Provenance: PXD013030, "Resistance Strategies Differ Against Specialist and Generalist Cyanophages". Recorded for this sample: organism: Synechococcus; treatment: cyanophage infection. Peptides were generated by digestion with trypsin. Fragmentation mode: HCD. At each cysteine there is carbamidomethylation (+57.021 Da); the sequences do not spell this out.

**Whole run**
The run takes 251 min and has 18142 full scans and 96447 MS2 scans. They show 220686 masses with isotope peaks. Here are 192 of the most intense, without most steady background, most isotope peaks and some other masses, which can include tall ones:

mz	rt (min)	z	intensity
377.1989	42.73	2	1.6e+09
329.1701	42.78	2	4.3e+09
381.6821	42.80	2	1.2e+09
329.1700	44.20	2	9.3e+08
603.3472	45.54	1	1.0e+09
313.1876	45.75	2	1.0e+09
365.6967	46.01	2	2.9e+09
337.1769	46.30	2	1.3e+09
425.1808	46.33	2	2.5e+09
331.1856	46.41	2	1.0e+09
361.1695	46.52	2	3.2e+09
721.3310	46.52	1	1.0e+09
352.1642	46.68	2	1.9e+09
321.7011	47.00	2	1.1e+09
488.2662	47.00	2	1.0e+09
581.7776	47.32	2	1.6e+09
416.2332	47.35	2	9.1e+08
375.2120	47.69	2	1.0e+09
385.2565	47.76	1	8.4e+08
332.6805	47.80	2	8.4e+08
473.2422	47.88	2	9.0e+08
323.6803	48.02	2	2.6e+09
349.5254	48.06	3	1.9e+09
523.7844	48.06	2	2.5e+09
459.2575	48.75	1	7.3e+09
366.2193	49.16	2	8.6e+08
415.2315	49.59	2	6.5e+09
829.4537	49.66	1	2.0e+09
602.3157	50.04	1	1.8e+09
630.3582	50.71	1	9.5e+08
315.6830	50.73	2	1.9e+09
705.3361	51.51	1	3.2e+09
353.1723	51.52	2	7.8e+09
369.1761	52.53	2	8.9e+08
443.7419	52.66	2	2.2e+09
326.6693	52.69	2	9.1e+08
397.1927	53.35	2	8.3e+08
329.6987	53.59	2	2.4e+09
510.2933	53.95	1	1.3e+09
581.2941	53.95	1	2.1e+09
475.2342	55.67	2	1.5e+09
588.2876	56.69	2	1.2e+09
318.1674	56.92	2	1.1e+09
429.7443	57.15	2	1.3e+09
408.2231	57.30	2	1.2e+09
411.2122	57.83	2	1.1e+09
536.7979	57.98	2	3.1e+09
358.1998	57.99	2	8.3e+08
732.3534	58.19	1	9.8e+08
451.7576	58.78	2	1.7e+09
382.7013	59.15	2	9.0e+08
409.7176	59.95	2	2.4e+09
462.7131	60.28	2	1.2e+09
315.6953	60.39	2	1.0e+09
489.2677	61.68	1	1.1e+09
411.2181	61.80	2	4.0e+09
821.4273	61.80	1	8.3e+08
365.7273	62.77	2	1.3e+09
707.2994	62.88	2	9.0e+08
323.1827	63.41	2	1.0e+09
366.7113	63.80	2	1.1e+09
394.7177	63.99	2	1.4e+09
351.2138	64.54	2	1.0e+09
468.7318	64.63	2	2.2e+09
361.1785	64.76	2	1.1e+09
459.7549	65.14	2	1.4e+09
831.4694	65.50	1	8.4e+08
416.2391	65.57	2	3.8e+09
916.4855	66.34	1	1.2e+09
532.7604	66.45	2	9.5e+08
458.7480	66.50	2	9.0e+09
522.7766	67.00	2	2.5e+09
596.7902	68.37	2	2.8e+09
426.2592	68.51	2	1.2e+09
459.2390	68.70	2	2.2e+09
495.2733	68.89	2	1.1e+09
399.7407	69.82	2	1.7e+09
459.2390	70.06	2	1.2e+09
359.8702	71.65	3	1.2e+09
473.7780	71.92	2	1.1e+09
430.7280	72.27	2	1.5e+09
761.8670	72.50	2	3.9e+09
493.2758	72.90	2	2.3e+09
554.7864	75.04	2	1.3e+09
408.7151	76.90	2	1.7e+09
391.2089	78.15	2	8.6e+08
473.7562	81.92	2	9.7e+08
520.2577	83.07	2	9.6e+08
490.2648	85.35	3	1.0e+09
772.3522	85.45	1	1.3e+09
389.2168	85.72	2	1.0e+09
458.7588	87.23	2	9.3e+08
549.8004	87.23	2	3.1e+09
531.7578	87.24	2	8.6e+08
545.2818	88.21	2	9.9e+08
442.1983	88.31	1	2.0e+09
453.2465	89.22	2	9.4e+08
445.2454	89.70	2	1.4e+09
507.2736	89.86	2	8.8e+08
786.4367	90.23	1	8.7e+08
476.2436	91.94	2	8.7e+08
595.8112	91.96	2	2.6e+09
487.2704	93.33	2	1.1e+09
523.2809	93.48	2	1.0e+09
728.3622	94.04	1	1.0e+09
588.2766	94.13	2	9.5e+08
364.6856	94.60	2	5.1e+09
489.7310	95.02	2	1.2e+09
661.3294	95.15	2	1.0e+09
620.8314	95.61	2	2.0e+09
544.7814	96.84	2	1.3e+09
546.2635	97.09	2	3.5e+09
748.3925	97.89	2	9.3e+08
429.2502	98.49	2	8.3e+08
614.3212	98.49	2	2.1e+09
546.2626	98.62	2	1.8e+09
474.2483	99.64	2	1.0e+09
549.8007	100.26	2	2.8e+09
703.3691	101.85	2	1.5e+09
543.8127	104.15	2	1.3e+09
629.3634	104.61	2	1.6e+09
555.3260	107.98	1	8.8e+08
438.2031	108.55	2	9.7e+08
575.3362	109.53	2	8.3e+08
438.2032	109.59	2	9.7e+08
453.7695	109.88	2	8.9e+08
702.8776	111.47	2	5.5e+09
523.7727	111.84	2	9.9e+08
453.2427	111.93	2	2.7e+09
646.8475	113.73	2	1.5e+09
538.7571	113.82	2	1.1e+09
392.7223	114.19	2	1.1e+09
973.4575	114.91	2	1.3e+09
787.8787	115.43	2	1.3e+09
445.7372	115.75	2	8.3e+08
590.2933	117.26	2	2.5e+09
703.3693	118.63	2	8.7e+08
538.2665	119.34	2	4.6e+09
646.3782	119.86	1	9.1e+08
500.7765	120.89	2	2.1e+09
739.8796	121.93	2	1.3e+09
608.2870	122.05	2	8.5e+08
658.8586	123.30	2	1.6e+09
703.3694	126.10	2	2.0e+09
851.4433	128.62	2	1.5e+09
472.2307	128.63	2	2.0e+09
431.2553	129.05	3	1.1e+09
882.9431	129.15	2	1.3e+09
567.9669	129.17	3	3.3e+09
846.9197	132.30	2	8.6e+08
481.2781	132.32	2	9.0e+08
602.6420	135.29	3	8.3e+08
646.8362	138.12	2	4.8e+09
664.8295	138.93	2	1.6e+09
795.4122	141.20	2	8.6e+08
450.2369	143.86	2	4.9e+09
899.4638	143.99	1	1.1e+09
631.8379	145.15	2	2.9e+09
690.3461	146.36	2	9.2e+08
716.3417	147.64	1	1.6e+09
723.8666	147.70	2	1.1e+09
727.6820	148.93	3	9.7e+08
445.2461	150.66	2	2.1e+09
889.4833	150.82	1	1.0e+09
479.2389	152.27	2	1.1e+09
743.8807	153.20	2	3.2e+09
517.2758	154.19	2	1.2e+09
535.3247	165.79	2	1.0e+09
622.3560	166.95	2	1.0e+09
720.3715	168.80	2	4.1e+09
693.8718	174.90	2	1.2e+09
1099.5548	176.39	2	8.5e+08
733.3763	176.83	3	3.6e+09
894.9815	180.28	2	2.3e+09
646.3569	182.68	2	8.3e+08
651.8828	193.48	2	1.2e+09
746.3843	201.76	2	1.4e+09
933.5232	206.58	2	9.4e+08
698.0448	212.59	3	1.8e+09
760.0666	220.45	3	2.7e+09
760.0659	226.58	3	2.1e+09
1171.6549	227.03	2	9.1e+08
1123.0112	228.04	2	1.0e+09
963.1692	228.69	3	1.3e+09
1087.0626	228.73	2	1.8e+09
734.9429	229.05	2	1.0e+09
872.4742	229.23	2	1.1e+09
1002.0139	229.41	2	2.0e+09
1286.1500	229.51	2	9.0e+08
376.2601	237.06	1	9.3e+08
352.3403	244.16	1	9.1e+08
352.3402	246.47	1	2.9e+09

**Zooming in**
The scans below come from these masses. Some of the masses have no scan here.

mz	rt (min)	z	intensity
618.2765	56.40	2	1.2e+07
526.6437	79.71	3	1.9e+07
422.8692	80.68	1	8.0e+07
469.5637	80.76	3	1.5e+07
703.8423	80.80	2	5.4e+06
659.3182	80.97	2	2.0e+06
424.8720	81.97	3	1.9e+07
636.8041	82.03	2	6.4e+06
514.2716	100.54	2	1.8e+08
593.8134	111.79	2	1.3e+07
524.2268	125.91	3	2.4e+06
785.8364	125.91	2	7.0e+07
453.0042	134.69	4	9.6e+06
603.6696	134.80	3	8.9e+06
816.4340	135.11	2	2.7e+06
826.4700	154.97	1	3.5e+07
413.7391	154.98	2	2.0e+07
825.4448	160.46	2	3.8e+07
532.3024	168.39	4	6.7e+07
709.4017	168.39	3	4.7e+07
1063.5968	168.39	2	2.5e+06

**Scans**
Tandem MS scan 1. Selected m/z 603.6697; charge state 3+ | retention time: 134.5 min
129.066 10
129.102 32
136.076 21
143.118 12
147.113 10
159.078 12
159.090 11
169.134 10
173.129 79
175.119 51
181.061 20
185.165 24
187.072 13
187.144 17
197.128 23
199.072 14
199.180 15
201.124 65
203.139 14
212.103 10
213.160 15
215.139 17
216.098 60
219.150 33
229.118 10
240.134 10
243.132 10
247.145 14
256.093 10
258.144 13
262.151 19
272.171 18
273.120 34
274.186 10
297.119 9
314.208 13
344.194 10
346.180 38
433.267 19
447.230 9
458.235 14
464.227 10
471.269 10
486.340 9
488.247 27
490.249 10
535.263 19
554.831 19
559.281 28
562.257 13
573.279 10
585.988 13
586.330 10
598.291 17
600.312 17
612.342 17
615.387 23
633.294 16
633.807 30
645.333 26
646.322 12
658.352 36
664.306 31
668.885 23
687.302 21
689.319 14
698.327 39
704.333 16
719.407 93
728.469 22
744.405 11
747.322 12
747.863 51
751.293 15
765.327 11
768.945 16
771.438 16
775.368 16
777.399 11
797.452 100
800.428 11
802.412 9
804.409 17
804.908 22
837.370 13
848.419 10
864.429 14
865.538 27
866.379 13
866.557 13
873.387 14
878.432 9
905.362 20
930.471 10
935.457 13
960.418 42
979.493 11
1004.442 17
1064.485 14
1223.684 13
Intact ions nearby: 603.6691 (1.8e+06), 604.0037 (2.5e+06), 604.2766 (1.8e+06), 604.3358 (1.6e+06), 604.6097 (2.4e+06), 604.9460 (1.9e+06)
Matched peaks: y1+ +R = 175.119, y2+ +V = 274.186, y4+ +VI = 486.340, y5+ +E = 615.387, y6+ +L = 728.469, y7+ +H = 865.538, y7++ = 433.267, y9++ +DK = 554.831, y10+ +D = 1223.684, y10++ = 612.342, y11++ +I = 668.885, y12++ +T = 719.407, y13++ +V = 768.945, y14++ +G = 797.452, b2+ +SQ = 216.098, b3+ +G = 273.120, b2-NH3+ = 199.072, b3-NH3+ = 256.093, b9-NH3++ = 464.227, int. GVT-H2O = 240.134, int. GVT = 258.144, int. VTI = 314.208
Candidate: SQGVTIDDKHLEVIVR (confidence 99%)

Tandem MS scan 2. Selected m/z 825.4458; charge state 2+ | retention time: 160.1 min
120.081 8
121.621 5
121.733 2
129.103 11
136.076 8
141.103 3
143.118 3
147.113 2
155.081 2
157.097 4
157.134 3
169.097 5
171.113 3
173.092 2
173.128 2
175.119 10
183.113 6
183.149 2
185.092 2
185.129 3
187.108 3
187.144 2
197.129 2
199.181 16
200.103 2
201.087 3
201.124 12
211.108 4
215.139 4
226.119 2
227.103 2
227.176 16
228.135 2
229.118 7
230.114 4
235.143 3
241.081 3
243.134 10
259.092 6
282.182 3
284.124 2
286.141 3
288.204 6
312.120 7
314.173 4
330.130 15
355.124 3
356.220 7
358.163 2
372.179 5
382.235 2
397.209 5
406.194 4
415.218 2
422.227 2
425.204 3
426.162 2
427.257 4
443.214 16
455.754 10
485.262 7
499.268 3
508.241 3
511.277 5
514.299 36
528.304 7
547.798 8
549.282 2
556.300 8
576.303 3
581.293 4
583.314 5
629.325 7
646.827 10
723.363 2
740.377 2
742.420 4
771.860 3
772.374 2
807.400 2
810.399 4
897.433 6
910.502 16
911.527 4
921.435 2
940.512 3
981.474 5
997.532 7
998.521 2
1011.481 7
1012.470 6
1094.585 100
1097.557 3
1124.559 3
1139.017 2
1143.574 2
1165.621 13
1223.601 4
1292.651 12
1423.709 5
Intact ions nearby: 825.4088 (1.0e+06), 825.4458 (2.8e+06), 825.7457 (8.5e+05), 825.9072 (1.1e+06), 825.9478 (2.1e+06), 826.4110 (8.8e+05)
Matched peaks: nothing assigned
Candidate: unassigned

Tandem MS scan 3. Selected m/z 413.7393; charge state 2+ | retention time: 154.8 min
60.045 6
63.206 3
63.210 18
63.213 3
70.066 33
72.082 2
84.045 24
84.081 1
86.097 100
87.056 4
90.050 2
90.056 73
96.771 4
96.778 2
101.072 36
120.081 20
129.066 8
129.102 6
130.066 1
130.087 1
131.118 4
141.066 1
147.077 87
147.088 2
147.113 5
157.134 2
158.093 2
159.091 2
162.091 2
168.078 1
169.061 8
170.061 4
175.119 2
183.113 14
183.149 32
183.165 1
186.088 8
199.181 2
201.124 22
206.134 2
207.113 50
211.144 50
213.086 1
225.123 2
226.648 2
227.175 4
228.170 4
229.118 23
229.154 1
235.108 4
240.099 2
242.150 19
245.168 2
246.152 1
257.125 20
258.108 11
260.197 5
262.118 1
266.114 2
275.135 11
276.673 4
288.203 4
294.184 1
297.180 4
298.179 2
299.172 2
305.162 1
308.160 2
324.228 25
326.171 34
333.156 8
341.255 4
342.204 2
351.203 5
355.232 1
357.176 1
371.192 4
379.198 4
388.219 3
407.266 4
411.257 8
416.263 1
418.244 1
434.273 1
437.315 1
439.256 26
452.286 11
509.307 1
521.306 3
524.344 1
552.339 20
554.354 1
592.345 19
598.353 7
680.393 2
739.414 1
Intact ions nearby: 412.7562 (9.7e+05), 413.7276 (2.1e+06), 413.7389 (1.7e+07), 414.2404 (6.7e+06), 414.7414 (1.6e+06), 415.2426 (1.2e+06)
Matched peaks: y1+ +Q = 147.077, y2+ +Q = 275.135, y3+ +L = 388.219, y5+ +PI = 598.353, b2+ +VE = 229.118, b3+ +P = 326.171, b4+ +I = 439.256, b5+ +L = 552.339, b6+ +Q = 680.393, y1-H2O+ = 129.066, y2-H2O+ = 257.125, y2-NH3+ = 258.108, y3-NH3+ = 371.192, b3-H2O+ = 308.160, a2+ = 201.124, a3+ = 298.179, a4+ = 411.257, a5+ = 524.344, int. PIL = 324.228, int. ILQ = 355.232, int. PILQ = 452.286, Imm-P = 70.066, Imm-V = 72.082, Imm-E-H2O = 84.045, Imm-L/I = 86.097, Imm-Q = 101.072
Candidate: VEPILQQ (confidence 95%)

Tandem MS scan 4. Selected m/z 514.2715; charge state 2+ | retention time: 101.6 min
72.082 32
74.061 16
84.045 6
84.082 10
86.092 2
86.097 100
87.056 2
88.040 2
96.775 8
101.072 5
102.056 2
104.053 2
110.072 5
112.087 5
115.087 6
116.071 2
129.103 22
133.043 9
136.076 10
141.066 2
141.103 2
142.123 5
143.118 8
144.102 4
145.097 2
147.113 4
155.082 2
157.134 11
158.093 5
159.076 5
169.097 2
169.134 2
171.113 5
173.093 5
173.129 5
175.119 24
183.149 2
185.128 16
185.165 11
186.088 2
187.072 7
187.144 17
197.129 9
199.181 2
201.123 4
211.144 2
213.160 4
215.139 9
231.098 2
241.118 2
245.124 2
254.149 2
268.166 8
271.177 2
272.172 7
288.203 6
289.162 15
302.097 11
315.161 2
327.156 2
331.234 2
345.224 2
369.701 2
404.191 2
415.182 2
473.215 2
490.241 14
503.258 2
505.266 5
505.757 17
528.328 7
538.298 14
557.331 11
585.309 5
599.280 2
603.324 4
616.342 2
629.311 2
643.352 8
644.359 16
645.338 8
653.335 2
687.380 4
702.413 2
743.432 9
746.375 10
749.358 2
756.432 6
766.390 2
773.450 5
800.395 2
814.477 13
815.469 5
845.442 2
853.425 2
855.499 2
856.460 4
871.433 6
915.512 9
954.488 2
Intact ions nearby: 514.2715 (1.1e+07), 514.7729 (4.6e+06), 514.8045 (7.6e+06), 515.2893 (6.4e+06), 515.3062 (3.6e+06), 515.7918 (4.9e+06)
Matched peaks: y1+ +R = 175.119, y4+ +IYS = 538.298, y6+ +FD = 800.395, y7+ +A = 871.433, b4+ = 490.241, b5+ +I = 603.324, b6+ +Y = 766.390, b7+ +S = 853.425, y1-NH3+ = 158.093, y2-NH3+ = 245.124, b4-NH3+ = 473.215, b5-H2O+ = 585.309, b6-NH3+ = 749.358, parent-H2O++ = 505.266, parent-NH3++ = 505.757, Imm-L/I = 86.097, Imm-D = 88.040, Imm-R-NH3 = 112.087, Imm-Y = 136.076
Candidate: RAFDIYSR (confidence 99%)

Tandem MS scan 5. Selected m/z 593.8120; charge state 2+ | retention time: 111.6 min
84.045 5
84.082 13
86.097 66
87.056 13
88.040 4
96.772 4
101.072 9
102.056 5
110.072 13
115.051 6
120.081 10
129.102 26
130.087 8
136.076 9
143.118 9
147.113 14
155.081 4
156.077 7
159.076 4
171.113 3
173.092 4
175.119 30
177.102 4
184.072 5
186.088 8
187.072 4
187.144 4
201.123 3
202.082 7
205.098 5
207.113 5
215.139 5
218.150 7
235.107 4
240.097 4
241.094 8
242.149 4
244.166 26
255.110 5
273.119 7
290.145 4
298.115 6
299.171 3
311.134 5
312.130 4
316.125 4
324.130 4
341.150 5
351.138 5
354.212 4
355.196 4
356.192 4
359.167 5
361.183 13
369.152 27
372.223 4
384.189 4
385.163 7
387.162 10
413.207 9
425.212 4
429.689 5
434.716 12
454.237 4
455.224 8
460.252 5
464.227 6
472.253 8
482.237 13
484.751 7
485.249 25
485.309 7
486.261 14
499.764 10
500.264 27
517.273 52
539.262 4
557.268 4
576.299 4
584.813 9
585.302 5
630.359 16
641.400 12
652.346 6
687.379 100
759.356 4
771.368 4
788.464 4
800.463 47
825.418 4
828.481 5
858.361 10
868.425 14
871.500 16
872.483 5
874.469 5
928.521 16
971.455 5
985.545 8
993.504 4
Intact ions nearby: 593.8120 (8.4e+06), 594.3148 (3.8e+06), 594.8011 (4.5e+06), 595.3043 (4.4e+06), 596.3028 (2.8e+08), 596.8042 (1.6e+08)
Matched peaks: y1+ +R = 175.119, y2+ +D = 290.145, y3+ +A = 361.183, y4+ +V = 460.252, y5+ +G = 517.273, y6+ +I = 630.359, y7+ +G = 687.379, y8+ +L = 800.463, y9+ +A = 871.500, y10+ +G = 928.521, y11+ +G = 985.545, b2+ +GG = 115.051, b3+ +S = 202.082, b5+ +GG = 316.125, b6+ +A = 387.162, b8+ +LG = 557.268, y2-NH3+ = 273.119, b3-H2O+ = 184.072, b4-H2O+ = 241.094, b5-H2O+ = 298.115, b6-H2O+ = 369.152, b7-H2O+ = 482.237, b8-H2O+ = 539.262, b9-H2O+ = 652.346, a2+ = 87.056, a6+ = 359.167, parent-H2O++ = 584.813, parent-NH3++ = 585.302, int. LG-CO = 143.118, int. AD-CO = 159.076, int. LG = 171.113, int. GGA = 186.088, int. AD = 187.072, int. GAL = 242.149, int. GGAL = 299.171, Imm-L/I = 86.097, Imm-D = 88.040
Candidate: GGSGGALGIGVADR (confidence 99%)

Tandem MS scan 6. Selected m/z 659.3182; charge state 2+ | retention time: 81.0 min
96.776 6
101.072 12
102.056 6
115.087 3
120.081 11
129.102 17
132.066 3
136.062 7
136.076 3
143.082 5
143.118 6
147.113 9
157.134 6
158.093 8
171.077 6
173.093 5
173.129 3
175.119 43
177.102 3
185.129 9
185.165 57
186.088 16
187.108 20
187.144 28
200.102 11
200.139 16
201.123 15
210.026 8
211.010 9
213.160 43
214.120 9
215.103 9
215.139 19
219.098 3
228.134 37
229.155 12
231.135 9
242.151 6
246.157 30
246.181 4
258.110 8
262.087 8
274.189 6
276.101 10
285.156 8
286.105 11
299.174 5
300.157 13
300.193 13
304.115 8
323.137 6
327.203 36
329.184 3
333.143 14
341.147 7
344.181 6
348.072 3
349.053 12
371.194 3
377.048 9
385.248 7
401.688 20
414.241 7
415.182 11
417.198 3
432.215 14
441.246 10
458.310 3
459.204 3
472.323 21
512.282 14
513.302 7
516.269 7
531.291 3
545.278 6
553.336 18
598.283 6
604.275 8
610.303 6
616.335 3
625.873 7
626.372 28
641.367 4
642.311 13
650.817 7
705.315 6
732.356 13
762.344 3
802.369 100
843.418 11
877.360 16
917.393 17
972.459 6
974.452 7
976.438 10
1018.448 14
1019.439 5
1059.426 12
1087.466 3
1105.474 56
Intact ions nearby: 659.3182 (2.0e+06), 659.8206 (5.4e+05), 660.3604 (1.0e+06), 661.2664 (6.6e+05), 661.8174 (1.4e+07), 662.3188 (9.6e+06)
Matched peaks: y1+ +R = 175.119, y2+ +A = 246.157, y4+ +AD = 432.215, y6+ +GD = 604.275, y7+ +T = 705.315, y8+ +P = 802.369, y8++ = 401.688, y9+ +D = 917.393, y9++ = 459.204, y10+ +T = 1018.448, y11+ +S = 1105.474, b2+ +VL = 213.160, b3+ +S = 300.193, b5+ +TD = 516.269, y1-NH3+ = 158.093, y11-H2O+ = 1087.466, a2+ = 185.165, parent-NH3++ = 650.817, int. ADA = 258.110, int. STD-H2O = 286.105, int. STD = 304.115, int. TDPT = 415.182, int. LSTD = 417.198
Candidate: VLSTDPTGDADAR (confidence 99%)

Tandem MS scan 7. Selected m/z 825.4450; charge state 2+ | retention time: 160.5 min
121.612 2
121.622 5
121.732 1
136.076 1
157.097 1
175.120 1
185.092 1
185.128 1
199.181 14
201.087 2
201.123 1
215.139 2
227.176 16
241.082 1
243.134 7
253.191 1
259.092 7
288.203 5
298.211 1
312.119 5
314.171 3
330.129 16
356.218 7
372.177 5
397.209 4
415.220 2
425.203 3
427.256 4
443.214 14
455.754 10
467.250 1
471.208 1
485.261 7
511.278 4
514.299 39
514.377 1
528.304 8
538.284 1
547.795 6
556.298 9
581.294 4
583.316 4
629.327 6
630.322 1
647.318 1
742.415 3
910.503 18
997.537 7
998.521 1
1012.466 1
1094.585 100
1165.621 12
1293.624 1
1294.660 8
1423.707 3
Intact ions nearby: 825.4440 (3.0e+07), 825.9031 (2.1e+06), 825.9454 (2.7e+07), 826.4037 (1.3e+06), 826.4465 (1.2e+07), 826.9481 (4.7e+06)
Matched peaks: nothing assigned
Candidate: not identified

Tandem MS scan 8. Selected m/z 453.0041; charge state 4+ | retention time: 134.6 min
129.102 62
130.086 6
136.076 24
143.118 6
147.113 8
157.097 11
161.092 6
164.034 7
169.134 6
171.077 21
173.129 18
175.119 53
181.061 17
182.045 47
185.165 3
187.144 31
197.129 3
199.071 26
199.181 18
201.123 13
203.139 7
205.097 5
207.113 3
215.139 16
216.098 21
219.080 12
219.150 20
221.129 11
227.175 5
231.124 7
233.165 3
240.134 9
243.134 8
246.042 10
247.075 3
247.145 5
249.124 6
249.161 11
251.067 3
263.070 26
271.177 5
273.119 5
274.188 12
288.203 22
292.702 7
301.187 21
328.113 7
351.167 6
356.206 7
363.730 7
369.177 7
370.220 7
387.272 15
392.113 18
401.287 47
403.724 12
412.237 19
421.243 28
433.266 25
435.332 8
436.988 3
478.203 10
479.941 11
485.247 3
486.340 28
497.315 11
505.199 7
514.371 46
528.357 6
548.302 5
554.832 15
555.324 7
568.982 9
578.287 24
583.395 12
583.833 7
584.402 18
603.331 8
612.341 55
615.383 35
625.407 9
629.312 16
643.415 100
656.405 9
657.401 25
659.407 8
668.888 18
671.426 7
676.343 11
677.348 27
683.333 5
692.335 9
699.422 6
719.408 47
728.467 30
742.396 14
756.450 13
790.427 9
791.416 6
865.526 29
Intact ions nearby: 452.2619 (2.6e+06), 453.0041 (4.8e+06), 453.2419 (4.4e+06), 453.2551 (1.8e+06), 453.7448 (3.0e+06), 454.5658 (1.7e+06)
The same neutral mass as scan 1, in a different charge state and at about the same time. Recurring here: that scan's y5+, y6+, y7+, y7++, y9++, y10++, y11++ and y12++.
Matched peaks: y1+ +R = 175.119, y2+ +V = 274.188, y3+ +I = 387.272, y4+ +V = 486.340, y5+ +E = 615.383, y6+ +L = 728.467, y7+ +H = 865.526, y7++ = 433.266, y8++ +K = 497.315, y9++ +D = 554.832, y9+++ = 370.220, y10++ +D = 612.341, y11++ +I = 668.888, y12++ +T = 719.408, y12+++ = 479.941, b2+ +SQ = 216.098, b3+ +G = 273.119, y10-H2O++ = 603.331, b2-NH3+ = 199.071, b7-H2O+ = 683.333
Candidate: SQGVTIDDKHLEVIVR (confidence 99%)

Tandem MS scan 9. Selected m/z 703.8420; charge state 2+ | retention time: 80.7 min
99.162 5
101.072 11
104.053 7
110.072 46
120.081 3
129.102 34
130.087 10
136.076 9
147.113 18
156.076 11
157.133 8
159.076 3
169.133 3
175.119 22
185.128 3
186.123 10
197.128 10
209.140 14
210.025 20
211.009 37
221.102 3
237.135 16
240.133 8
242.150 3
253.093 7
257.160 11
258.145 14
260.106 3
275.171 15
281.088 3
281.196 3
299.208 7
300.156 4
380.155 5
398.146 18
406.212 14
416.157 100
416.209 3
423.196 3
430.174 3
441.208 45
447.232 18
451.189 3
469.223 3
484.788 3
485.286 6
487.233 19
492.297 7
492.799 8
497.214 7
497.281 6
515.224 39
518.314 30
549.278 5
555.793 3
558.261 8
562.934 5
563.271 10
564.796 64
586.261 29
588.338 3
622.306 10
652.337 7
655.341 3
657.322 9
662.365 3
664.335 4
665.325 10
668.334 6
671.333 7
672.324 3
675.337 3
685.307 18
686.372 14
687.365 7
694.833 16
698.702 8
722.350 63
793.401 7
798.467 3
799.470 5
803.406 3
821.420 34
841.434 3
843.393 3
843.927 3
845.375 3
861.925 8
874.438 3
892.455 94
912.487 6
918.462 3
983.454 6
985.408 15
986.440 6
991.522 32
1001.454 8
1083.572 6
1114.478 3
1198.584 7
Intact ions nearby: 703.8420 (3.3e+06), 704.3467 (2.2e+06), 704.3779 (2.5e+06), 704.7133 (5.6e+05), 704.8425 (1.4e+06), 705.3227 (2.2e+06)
Matched peaks: y1+ +K = 147.113, y2+ +Q = 275.171, y3+ +M = 406.212, y6+ +TGT = 665.325, y7+ +G = 722.350, y8+ +V = 821.420, y9+ +A = 892.455, y10+ +V = 991.522, y11++ +H = 564.796, y12++ +D = 622.306, b3+ +YDH = 416.157, b4+ +V = 515.224, b5+ +A = 586.261, b8+ +VGT = 843.393, y1-H2O+ = 129.102, y1-NH3+ = 130.087, y2-H2O+ = 257.160, y2-NH3+ = 258.145, y8-H2O+ = 803.406, y9-H2O+ = 874.438, y11-H2O++ = 555.793, b3-H2O+ = 398.146, b4-H2O+ = 497.214, b10-H2O+ = 983.454, a4+ = 487.233, parent-H2O++ = 694.833, int. GT = 159.076, int. HV-CO = 209.140, int. HV = 237.135, int. DH = 253.093, int. MQ = 260.106, int. DHVA = 423.196, Imm-Q = 101.072, Imm-M = 104.053, Imm-H = 110.072, Imm-Y = 136.076
Candidate: YDHVAVGTGTMQK (confidence 99%)

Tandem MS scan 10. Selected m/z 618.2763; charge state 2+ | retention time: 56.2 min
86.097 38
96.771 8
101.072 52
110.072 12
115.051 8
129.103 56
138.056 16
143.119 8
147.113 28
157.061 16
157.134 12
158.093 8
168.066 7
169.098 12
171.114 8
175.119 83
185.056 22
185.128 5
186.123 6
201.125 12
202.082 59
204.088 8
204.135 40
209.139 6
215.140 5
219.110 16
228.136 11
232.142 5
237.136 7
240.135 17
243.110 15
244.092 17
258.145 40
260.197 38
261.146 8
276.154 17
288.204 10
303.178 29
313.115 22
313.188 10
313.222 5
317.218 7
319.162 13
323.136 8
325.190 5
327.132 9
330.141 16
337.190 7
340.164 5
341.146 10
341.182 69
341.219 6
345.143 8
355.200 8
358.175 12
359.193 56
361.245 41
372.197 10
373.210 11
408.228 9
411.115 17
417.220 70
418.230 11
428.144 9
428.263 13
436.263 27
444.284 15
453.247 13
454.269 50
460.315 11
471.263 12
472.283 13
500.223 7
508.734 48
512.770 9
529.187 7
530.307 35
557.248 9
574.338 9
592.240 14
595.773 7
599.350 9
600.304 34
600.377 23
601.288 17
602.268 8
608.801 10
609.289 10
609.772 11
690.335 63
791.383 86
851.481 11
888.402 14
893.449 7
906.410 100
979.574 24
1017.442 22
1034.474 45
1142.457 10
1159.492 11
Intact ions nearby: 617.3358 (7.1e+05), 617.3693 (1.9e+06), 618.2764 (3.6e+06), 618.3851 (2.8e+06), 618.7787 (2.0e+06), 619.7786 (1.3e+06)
Matched peaks: y1+ +R = 175.119, y2+ +Q = 303.178, y3+ +N = 417.220, y4+ +L = 530.307, y5+ +C = 690.335, y6+ +T = 791.383, y7+ +D = 906.410, y8+ +Q = 1034.474, b2+ +SN = 202.082, b3+ +Q = 330.141, y1-NH3+ = 158.093, y7-H2O+ = 888.402, y8-NH3+ = 1017.442, y8-H2O++ = 508.734, b2-NH3+ = 185.056, b3-NH3+ = 313.115, b4-NH3+ = 428.144, b5-NH3+ = 529.187, int. QDT-H2O = 327.132, int. QDT = 345.143, Imm-L/I = 86.097, Imm-Q = 101.072
Candidate: SNQDTCLNQR (confidence 99%)

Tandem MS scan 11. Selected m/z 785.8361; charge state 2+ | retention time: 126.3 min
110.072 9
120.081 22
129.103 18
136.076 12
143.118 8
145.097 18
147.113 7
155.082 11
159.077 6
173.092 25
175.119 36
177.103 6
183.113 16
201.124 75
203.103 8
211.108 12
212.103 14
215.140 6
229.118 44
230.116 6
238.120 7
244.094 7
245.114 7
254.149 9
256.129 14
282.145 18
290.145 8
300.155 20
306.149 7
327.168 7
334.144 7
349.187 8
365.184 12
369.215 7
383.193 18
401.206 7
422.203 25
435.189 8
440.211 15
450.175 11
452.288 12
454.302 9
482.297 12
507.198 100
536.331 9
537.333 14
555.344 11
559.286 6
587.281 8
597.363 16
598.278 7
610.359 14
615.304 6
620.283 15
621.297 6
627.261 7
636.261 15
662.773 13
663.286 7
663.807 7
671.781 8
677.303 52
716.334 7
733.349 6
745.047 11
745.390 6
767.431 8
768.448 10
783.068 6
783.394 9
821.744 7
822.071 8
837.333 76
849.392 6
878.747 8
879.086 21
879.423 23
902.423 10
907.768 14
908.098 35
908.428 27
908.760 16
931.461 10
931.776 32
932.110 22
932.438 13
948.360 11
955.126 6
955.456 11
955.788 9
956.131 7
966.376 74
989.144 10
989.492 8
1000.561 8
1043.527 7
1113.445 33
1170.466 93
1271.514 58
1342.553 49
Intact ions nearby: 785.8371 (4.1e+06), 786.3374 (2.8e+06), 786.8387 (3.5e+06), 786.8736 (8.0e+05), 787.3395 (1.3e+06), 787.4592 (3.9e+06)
Matched peaks: y1+ +R = 175.119, y2+ +D = 290.145, y3+ +C = 450.175, y4+ +G = 507.198, y5+ +I = 620.283, y6+ +G = 677.303, y7+ +C = 837.333, y8+ +E = 966.376, y9+ +F = 1113.445, y10+ +G = 1170.466, y11+ +T = 1271.514, y11++ = 636.261, y12+ +A = 1342.553, y12++ = 671.781, b2+ +EV = 229.118, b3+ +A = 300.155, b4+ +T = 401.206, y8-H2O+ = 948.360, y11-H2O++ = 627.261, y12-H2O++ = 662.773, b2-H2O+ = 211.108, b3-H2O+ = 282.145, b4-H2O+ = 383.193, b5-H2O+ = 440.211, b6-H2O+ = 587.281, a2+ = 201.124, int. AT-CO = 145.097, int. AT-H2O = 155.082, int. TG = 159.077, int. AT = 173.092, int. TGFE = 435.189, Imm-F = 120.081
Candidate: EVATGFECGIGCDR (confidence 99%)

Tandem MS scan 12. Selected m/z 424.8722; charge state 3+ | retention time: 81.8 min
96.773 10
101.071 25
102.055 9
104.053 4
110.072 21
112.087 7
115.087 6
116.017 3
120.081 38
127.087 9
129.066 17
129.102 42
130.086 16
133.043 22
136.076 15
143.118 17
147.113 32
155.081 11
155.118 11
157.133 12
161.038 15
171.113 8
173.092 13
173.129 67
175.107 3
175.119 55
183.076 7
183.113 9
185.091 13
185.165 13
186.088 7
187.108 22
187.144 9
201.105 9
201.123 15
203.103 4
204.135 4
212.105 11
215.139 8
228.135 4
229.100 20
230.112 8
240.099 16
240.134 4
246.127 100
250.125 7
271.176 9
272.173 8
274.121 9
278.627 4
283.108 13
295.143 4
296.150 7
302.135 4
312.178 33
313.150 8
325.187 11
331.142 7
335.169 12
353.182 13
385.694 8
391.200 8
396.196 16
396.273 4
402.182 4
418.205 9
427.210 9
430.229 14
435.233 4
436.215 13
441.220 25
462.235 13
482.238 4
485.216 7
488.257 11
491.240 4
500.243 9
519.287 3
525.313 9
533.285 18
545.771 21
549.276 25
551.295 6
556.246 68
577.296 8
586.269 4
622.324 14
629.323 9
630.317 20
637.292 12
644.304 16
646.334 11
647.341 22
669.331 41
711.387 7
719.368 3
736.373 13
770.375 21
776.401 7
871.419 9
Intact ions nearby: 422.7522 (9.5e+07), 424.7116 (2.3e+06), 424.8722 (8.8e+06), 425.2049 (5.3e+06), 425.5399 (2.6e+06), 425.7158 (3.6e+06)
Matched peaks: y1+ +R = 175.119, y2+ +H = 312.178, y3+ +E = 441.220, y4+ +D = 556.246, y4++ = 278.627, y5+ +L = 669.331, y5++ = 335.169, y6+ +T = 770.375, y6++ = 385.694, y7+ +T = 871.419, y7++ = 436.215, y9++ +GA = 500.243, b2+ +CI = 274.121, b3+ +G = 331.142, b4+ +A = 402.182, y3-H2O++ = 212.105, y7-H2O++ = 427.210, y9-H2O++ = 491.240, b5-H2O+ = 485.216, b6-H2O+ = 586.269, a1+ = 133.043, a2+ = 246.127, int. GAT = 230.112, Imm-E = 102.055, Imm-H = 110.072, Imm-R-NH3 = 112.087
Candidate: CIGATTLDEHR (confidence 99%)

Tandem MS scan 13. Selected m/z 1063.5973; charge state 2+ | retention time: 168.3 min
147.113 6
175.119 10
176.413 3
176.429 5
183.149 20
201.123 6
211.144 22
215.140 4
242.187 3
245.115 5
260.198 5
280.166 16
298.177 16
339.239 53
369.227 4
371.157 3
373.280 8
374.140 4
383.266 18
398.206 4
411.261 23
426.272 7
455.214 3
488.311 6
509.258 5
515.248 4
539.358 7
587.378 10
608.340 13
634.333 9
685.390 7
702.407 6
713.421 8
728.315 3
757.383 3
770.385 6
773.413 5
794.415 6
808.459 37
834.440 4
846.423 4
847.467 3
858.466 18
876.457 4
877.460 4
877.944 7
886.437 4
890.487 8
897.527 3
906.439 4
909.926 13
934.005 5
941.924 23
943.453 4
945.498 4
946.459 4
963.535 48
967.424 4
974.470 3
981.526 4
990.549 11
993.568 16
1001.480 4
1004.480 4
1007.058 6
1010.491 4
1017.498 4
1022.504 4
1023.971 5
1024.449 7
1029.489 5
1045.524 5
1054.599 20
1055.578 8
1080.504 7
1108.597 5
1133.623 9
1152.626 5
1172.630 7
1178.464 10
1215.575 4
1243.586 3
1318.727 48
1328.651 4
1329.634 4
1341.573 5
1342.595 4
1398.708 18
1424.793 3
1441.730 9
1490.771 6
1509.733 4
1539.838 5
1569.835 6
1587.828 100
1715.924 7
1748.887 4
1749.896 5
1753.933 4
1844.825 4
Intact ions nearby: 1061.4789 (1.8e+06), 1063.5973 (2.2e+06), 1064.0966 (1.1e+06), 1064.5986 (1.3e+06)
Matched peaks: y1+ +K = 147.113, y2+ +L = 260.198, y3+ +L = 373.280, y4+ +D = 488.311, y5+ +V = 587.378, y6+ +D = 702.407, y8+ +YK = 993.568, y9+ +D = 1108.597, y11+ +PI = 1318.727, y13+ +GD = 1490.771, y14+ +P = 1587.828, y14++ = 794.415, y15+ +K = 1715.924, y15++ = 858.466, y17++ +PI = 963.535, y18++ +S = 1007.058, b2+ +LS = 201.123, b3+ +P = 298.177, b4+ +I = 411.261, b5+ +K = 539.358, b8+ +PGD = 808.459, b11+ +PID = 1133.623, b13+ +YK = 1424.793, b16+ +DVD = 1753.933, b16++ = 877.460, b17++ +L = 934.005, b18++ +L = 990.549, y2-H2O+ = 242.187, y6-NH3+ = 685.390, y14-H2O+ = 1569.835, b3-H2O+ = 280.166, b18-H2O++ = 981.526, a4+ = 383.266, parent-H2O++ = 1054.599, int. PI-CO = 183.149, int. PI = 211.144, int. PIK = 339.239, int. KPGD = 398.206, int. SPIK = 426.272, int. PIKPGD = 608.340
Candidate: LSPIKPGDPIDYKDVDLLK (confidence 99%)

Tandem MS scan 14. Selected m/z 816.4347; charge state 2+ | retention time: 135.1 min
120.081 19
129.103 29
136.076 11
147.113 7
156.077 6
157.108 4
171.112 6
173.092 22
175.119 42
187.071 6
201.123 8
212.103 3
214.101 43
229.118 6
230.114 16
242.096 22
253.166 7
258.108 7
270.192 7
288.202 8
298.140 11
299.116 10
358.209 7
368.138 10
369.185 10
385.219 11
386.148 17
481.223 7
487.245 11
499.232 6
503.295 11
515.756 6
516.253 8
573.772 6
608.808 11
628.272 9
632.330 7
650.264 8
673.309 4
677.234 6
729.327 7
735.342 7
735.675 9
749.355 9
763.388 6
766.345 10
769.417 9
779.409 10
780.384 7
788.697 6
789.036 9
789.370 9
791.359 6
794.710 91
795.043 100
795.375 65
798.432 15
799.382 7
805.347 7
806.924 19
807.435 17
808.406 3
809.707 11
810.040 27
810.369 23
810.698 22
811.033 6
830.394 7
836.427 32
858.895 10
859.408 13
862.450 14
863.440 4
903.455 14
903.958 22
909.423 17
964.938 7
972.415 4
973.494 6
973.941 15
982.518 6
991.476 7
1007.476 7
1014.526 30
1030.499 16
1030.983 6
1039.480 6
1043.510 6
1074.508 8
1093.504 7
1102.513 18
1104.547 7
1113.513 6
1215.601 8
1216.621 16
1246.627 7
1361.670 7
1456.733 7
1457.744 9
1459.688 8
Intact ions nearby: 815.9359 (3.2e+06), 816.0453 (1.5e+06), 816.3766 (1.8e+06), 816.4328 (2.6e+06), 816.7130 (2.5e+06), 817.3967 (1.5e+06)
Matched peaks: y1+ +R = 175.119, y7+ = 749.355, y8+ +L = 862.450, y9+ +E = 991.476, y10+ +L = 1104.547, y12+ +AA = 1246.627, y13+ +D = 1361.670, b2+ +LR = 270.192, b3+ +D = 385.219, b7+ = 769.417, b14+ = 1456.733, y1-H2O+ = 157.108, y9-H2O++ = 487.245, b2-NH3+ = 253.166, parent-H2O++ = 806.924, Imm-Y = 136.076, b14+ iso1 = 1457.744
Candidate: LRDAALELGPYGAER as its M+1 isotope (confidence 85%)

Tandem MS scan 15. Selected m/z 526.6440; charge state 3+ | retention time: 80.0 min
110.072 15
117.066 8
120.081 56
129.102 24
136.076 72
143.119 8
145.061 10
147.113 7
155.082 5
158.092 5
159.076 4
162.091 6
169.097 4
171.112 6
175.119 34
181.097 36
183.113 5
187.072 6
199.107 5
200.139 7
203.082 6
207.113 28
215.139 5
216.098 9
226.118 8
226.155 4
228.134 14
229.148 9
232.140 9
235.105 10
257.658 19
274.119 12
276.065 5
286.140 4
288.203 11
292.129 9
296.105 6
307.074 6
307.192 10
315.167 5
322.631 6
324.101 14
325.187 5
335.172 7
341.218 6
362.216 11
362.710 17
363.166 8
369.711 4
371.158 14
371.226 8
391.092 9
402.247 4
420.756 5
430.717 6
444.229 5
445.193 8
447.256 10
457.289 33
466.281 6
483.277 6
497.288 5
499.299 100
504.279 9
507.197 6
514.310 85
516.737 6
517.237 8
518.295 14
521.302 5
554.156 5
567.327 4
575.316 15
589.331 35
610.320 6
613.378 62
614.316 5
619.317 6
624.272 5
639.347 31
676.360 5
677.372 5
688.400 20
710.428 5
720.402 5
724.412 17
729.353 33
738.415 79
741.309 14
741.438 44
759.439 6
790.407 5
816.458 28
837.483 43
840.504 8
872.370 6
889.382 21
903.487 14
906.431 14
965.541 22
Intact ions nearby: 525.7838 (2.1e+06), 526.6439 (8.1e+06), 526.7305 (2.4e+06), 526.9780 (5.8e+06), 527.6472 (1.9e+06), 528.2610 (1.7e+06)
Matched peaks: y1+ +R = 175.119, y4+ +PGK = 457.289, y4++ = 229.148, y5+ +G = 514.310, y5++ = 257.658, y6+ +V = 613.378, y6++ = 307.192, y7+ +Q = 741.438, y7++ = 371.226, y8+ +V = 840.504, y8++ = 420.756, b2+ +KP = 226.155, b6+ = 639.347, b7+ +V = 738.415, b7++ = 369.711, b8+ +V = 837.483, b9+ +Q = 965.541, b9++ = 483.277, y1-NH3+ = 158.092, y5-NH3+ = 497.288, y7-NH3+ = 724.412, y7-NH3++ = 362.710, b3-NH3++ = 169.097, b7-H2O+ = 720.402, int. VGE = 286.140, int. PQV = 325.187, int. PQVGEV = 610.320
Candidate: KPQVGEVVQVGPGKR (confidence 99%)

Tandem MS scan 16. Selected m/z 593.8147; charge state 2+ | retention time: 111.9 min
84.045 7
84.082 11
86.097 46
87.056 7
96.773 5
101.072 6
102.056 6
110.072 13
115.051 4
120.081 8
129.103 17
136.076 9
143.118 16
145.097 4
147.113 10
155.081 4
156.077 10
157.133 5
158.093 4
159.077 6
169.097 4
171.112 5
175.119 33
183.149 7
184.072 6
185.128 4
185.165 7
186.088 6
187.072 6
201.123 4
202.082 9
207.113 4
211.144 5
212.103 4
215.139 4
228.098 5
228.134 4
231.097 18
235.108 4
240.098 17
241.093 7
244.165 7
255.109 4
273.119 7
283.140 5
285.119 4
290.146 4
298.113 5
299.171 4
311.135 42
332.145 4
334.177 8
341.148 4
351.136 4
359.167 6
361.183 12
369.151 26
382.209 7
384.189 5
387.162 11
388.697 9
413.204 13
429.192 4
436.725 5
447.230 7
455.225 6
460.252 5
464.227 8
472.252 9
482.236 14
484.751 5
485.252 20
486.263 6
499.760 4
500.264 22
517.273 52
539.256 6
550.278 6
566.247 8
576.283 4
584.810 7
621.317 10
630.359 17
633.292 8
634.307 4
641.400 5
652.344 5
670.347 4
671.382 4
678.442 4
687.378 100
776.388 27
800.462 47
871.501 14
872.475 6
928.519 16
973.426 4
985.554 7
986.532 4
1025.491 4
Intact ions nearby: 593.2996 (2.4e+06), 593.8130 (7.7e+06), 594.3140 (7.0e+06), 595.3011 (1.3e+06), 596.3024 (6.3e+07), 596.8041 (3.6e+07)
The same precursor as scan 5 and at about the same time. Recurring here: scan 5's y3+, y4+, y5+, y6+, y7+, y8+, y9+ and y10+.
Matched peaks: y1+ +R = 175.119, y2+ +D = 290.146, y3+ +A = 361.183, y4+ +V = 460.252, y5+ +G = 517.273, y6+ +I = 630.359, y7+ +G = 687.378, y8+ +L = 800.462, y9+ +A = 871.501, y10+ +G = 928.519, b2+ +GG = 115.051, b3+ +S = 202.082, b6+ +GGA = 387.162, b9+ +LGI = 670.347, y1-NH3+ = 158.093, y2-NH3+ = 273.119, b3-H2O+ = 184.072, b4-H2O+ = 241.093, b5-H2O+ = 298.113, b6-H2O+ = 369.151, b7-H2O+ = 482.236, b8-H2O+ = 539.256, b9-H2O+ = 652.344, a2+ = 87.056, a6+ = 359.167, parent-H2O++ = 584.810, int. LG-CO = 143.118, int. AL-CO = 157.133, int. AD-CO = 159.077, int. LG = 171.112, int. AL = 185.128, int. GGA = 186.088, int. AD = 187.072, int. GIG = 228.134, int. GGAL = 299.171, Imm-L/I = 86.097
Candidate: GGSGGALGIGVADR (confidence 99%)

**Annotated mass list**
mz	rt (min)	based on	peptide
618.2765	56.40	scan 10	SNQDTCLNQR
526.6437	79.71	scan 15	KPQVGEVVQVGPGKR
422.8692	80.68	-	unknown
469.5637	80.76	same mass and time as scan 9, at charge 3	YDHVAVGTGTMQK
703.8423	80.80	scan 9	YDHVAVGTGTMQK
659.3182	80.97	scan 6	VLSTDPTGDADAR
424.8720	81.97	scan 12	CIGATTLDEHR
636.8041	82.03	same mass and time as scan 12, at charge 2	CIGATTLDEHR
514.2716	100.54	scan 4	RAFDIYSR
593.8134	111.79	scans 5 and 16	GGSGGALGIGVADR
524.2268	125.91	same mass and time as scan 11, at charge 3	EVATGFECGIGCDR
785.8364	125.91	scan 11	EVATGFECGIGCDR
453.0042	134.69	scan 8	SQGVTIDDKHLEVIVR
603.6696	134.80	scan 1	SQGVTIDDKHLEVIVR
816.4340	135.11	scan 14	LRDAALELGPYGAER as its M+1 isotope
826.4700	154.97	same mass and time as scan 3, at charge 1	VEPILQQ
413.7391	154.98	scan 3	VEPILQQ
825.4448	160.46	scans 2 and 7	unknown
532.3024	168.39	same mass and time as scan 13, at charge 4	LSPIKPGDPIDYKDVDLLK
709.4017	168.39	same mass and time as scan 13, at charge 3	LSPIKPGDPIDYKDVDLLK
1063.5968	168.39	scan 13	LSPIKPGDPIDYKDVDLLK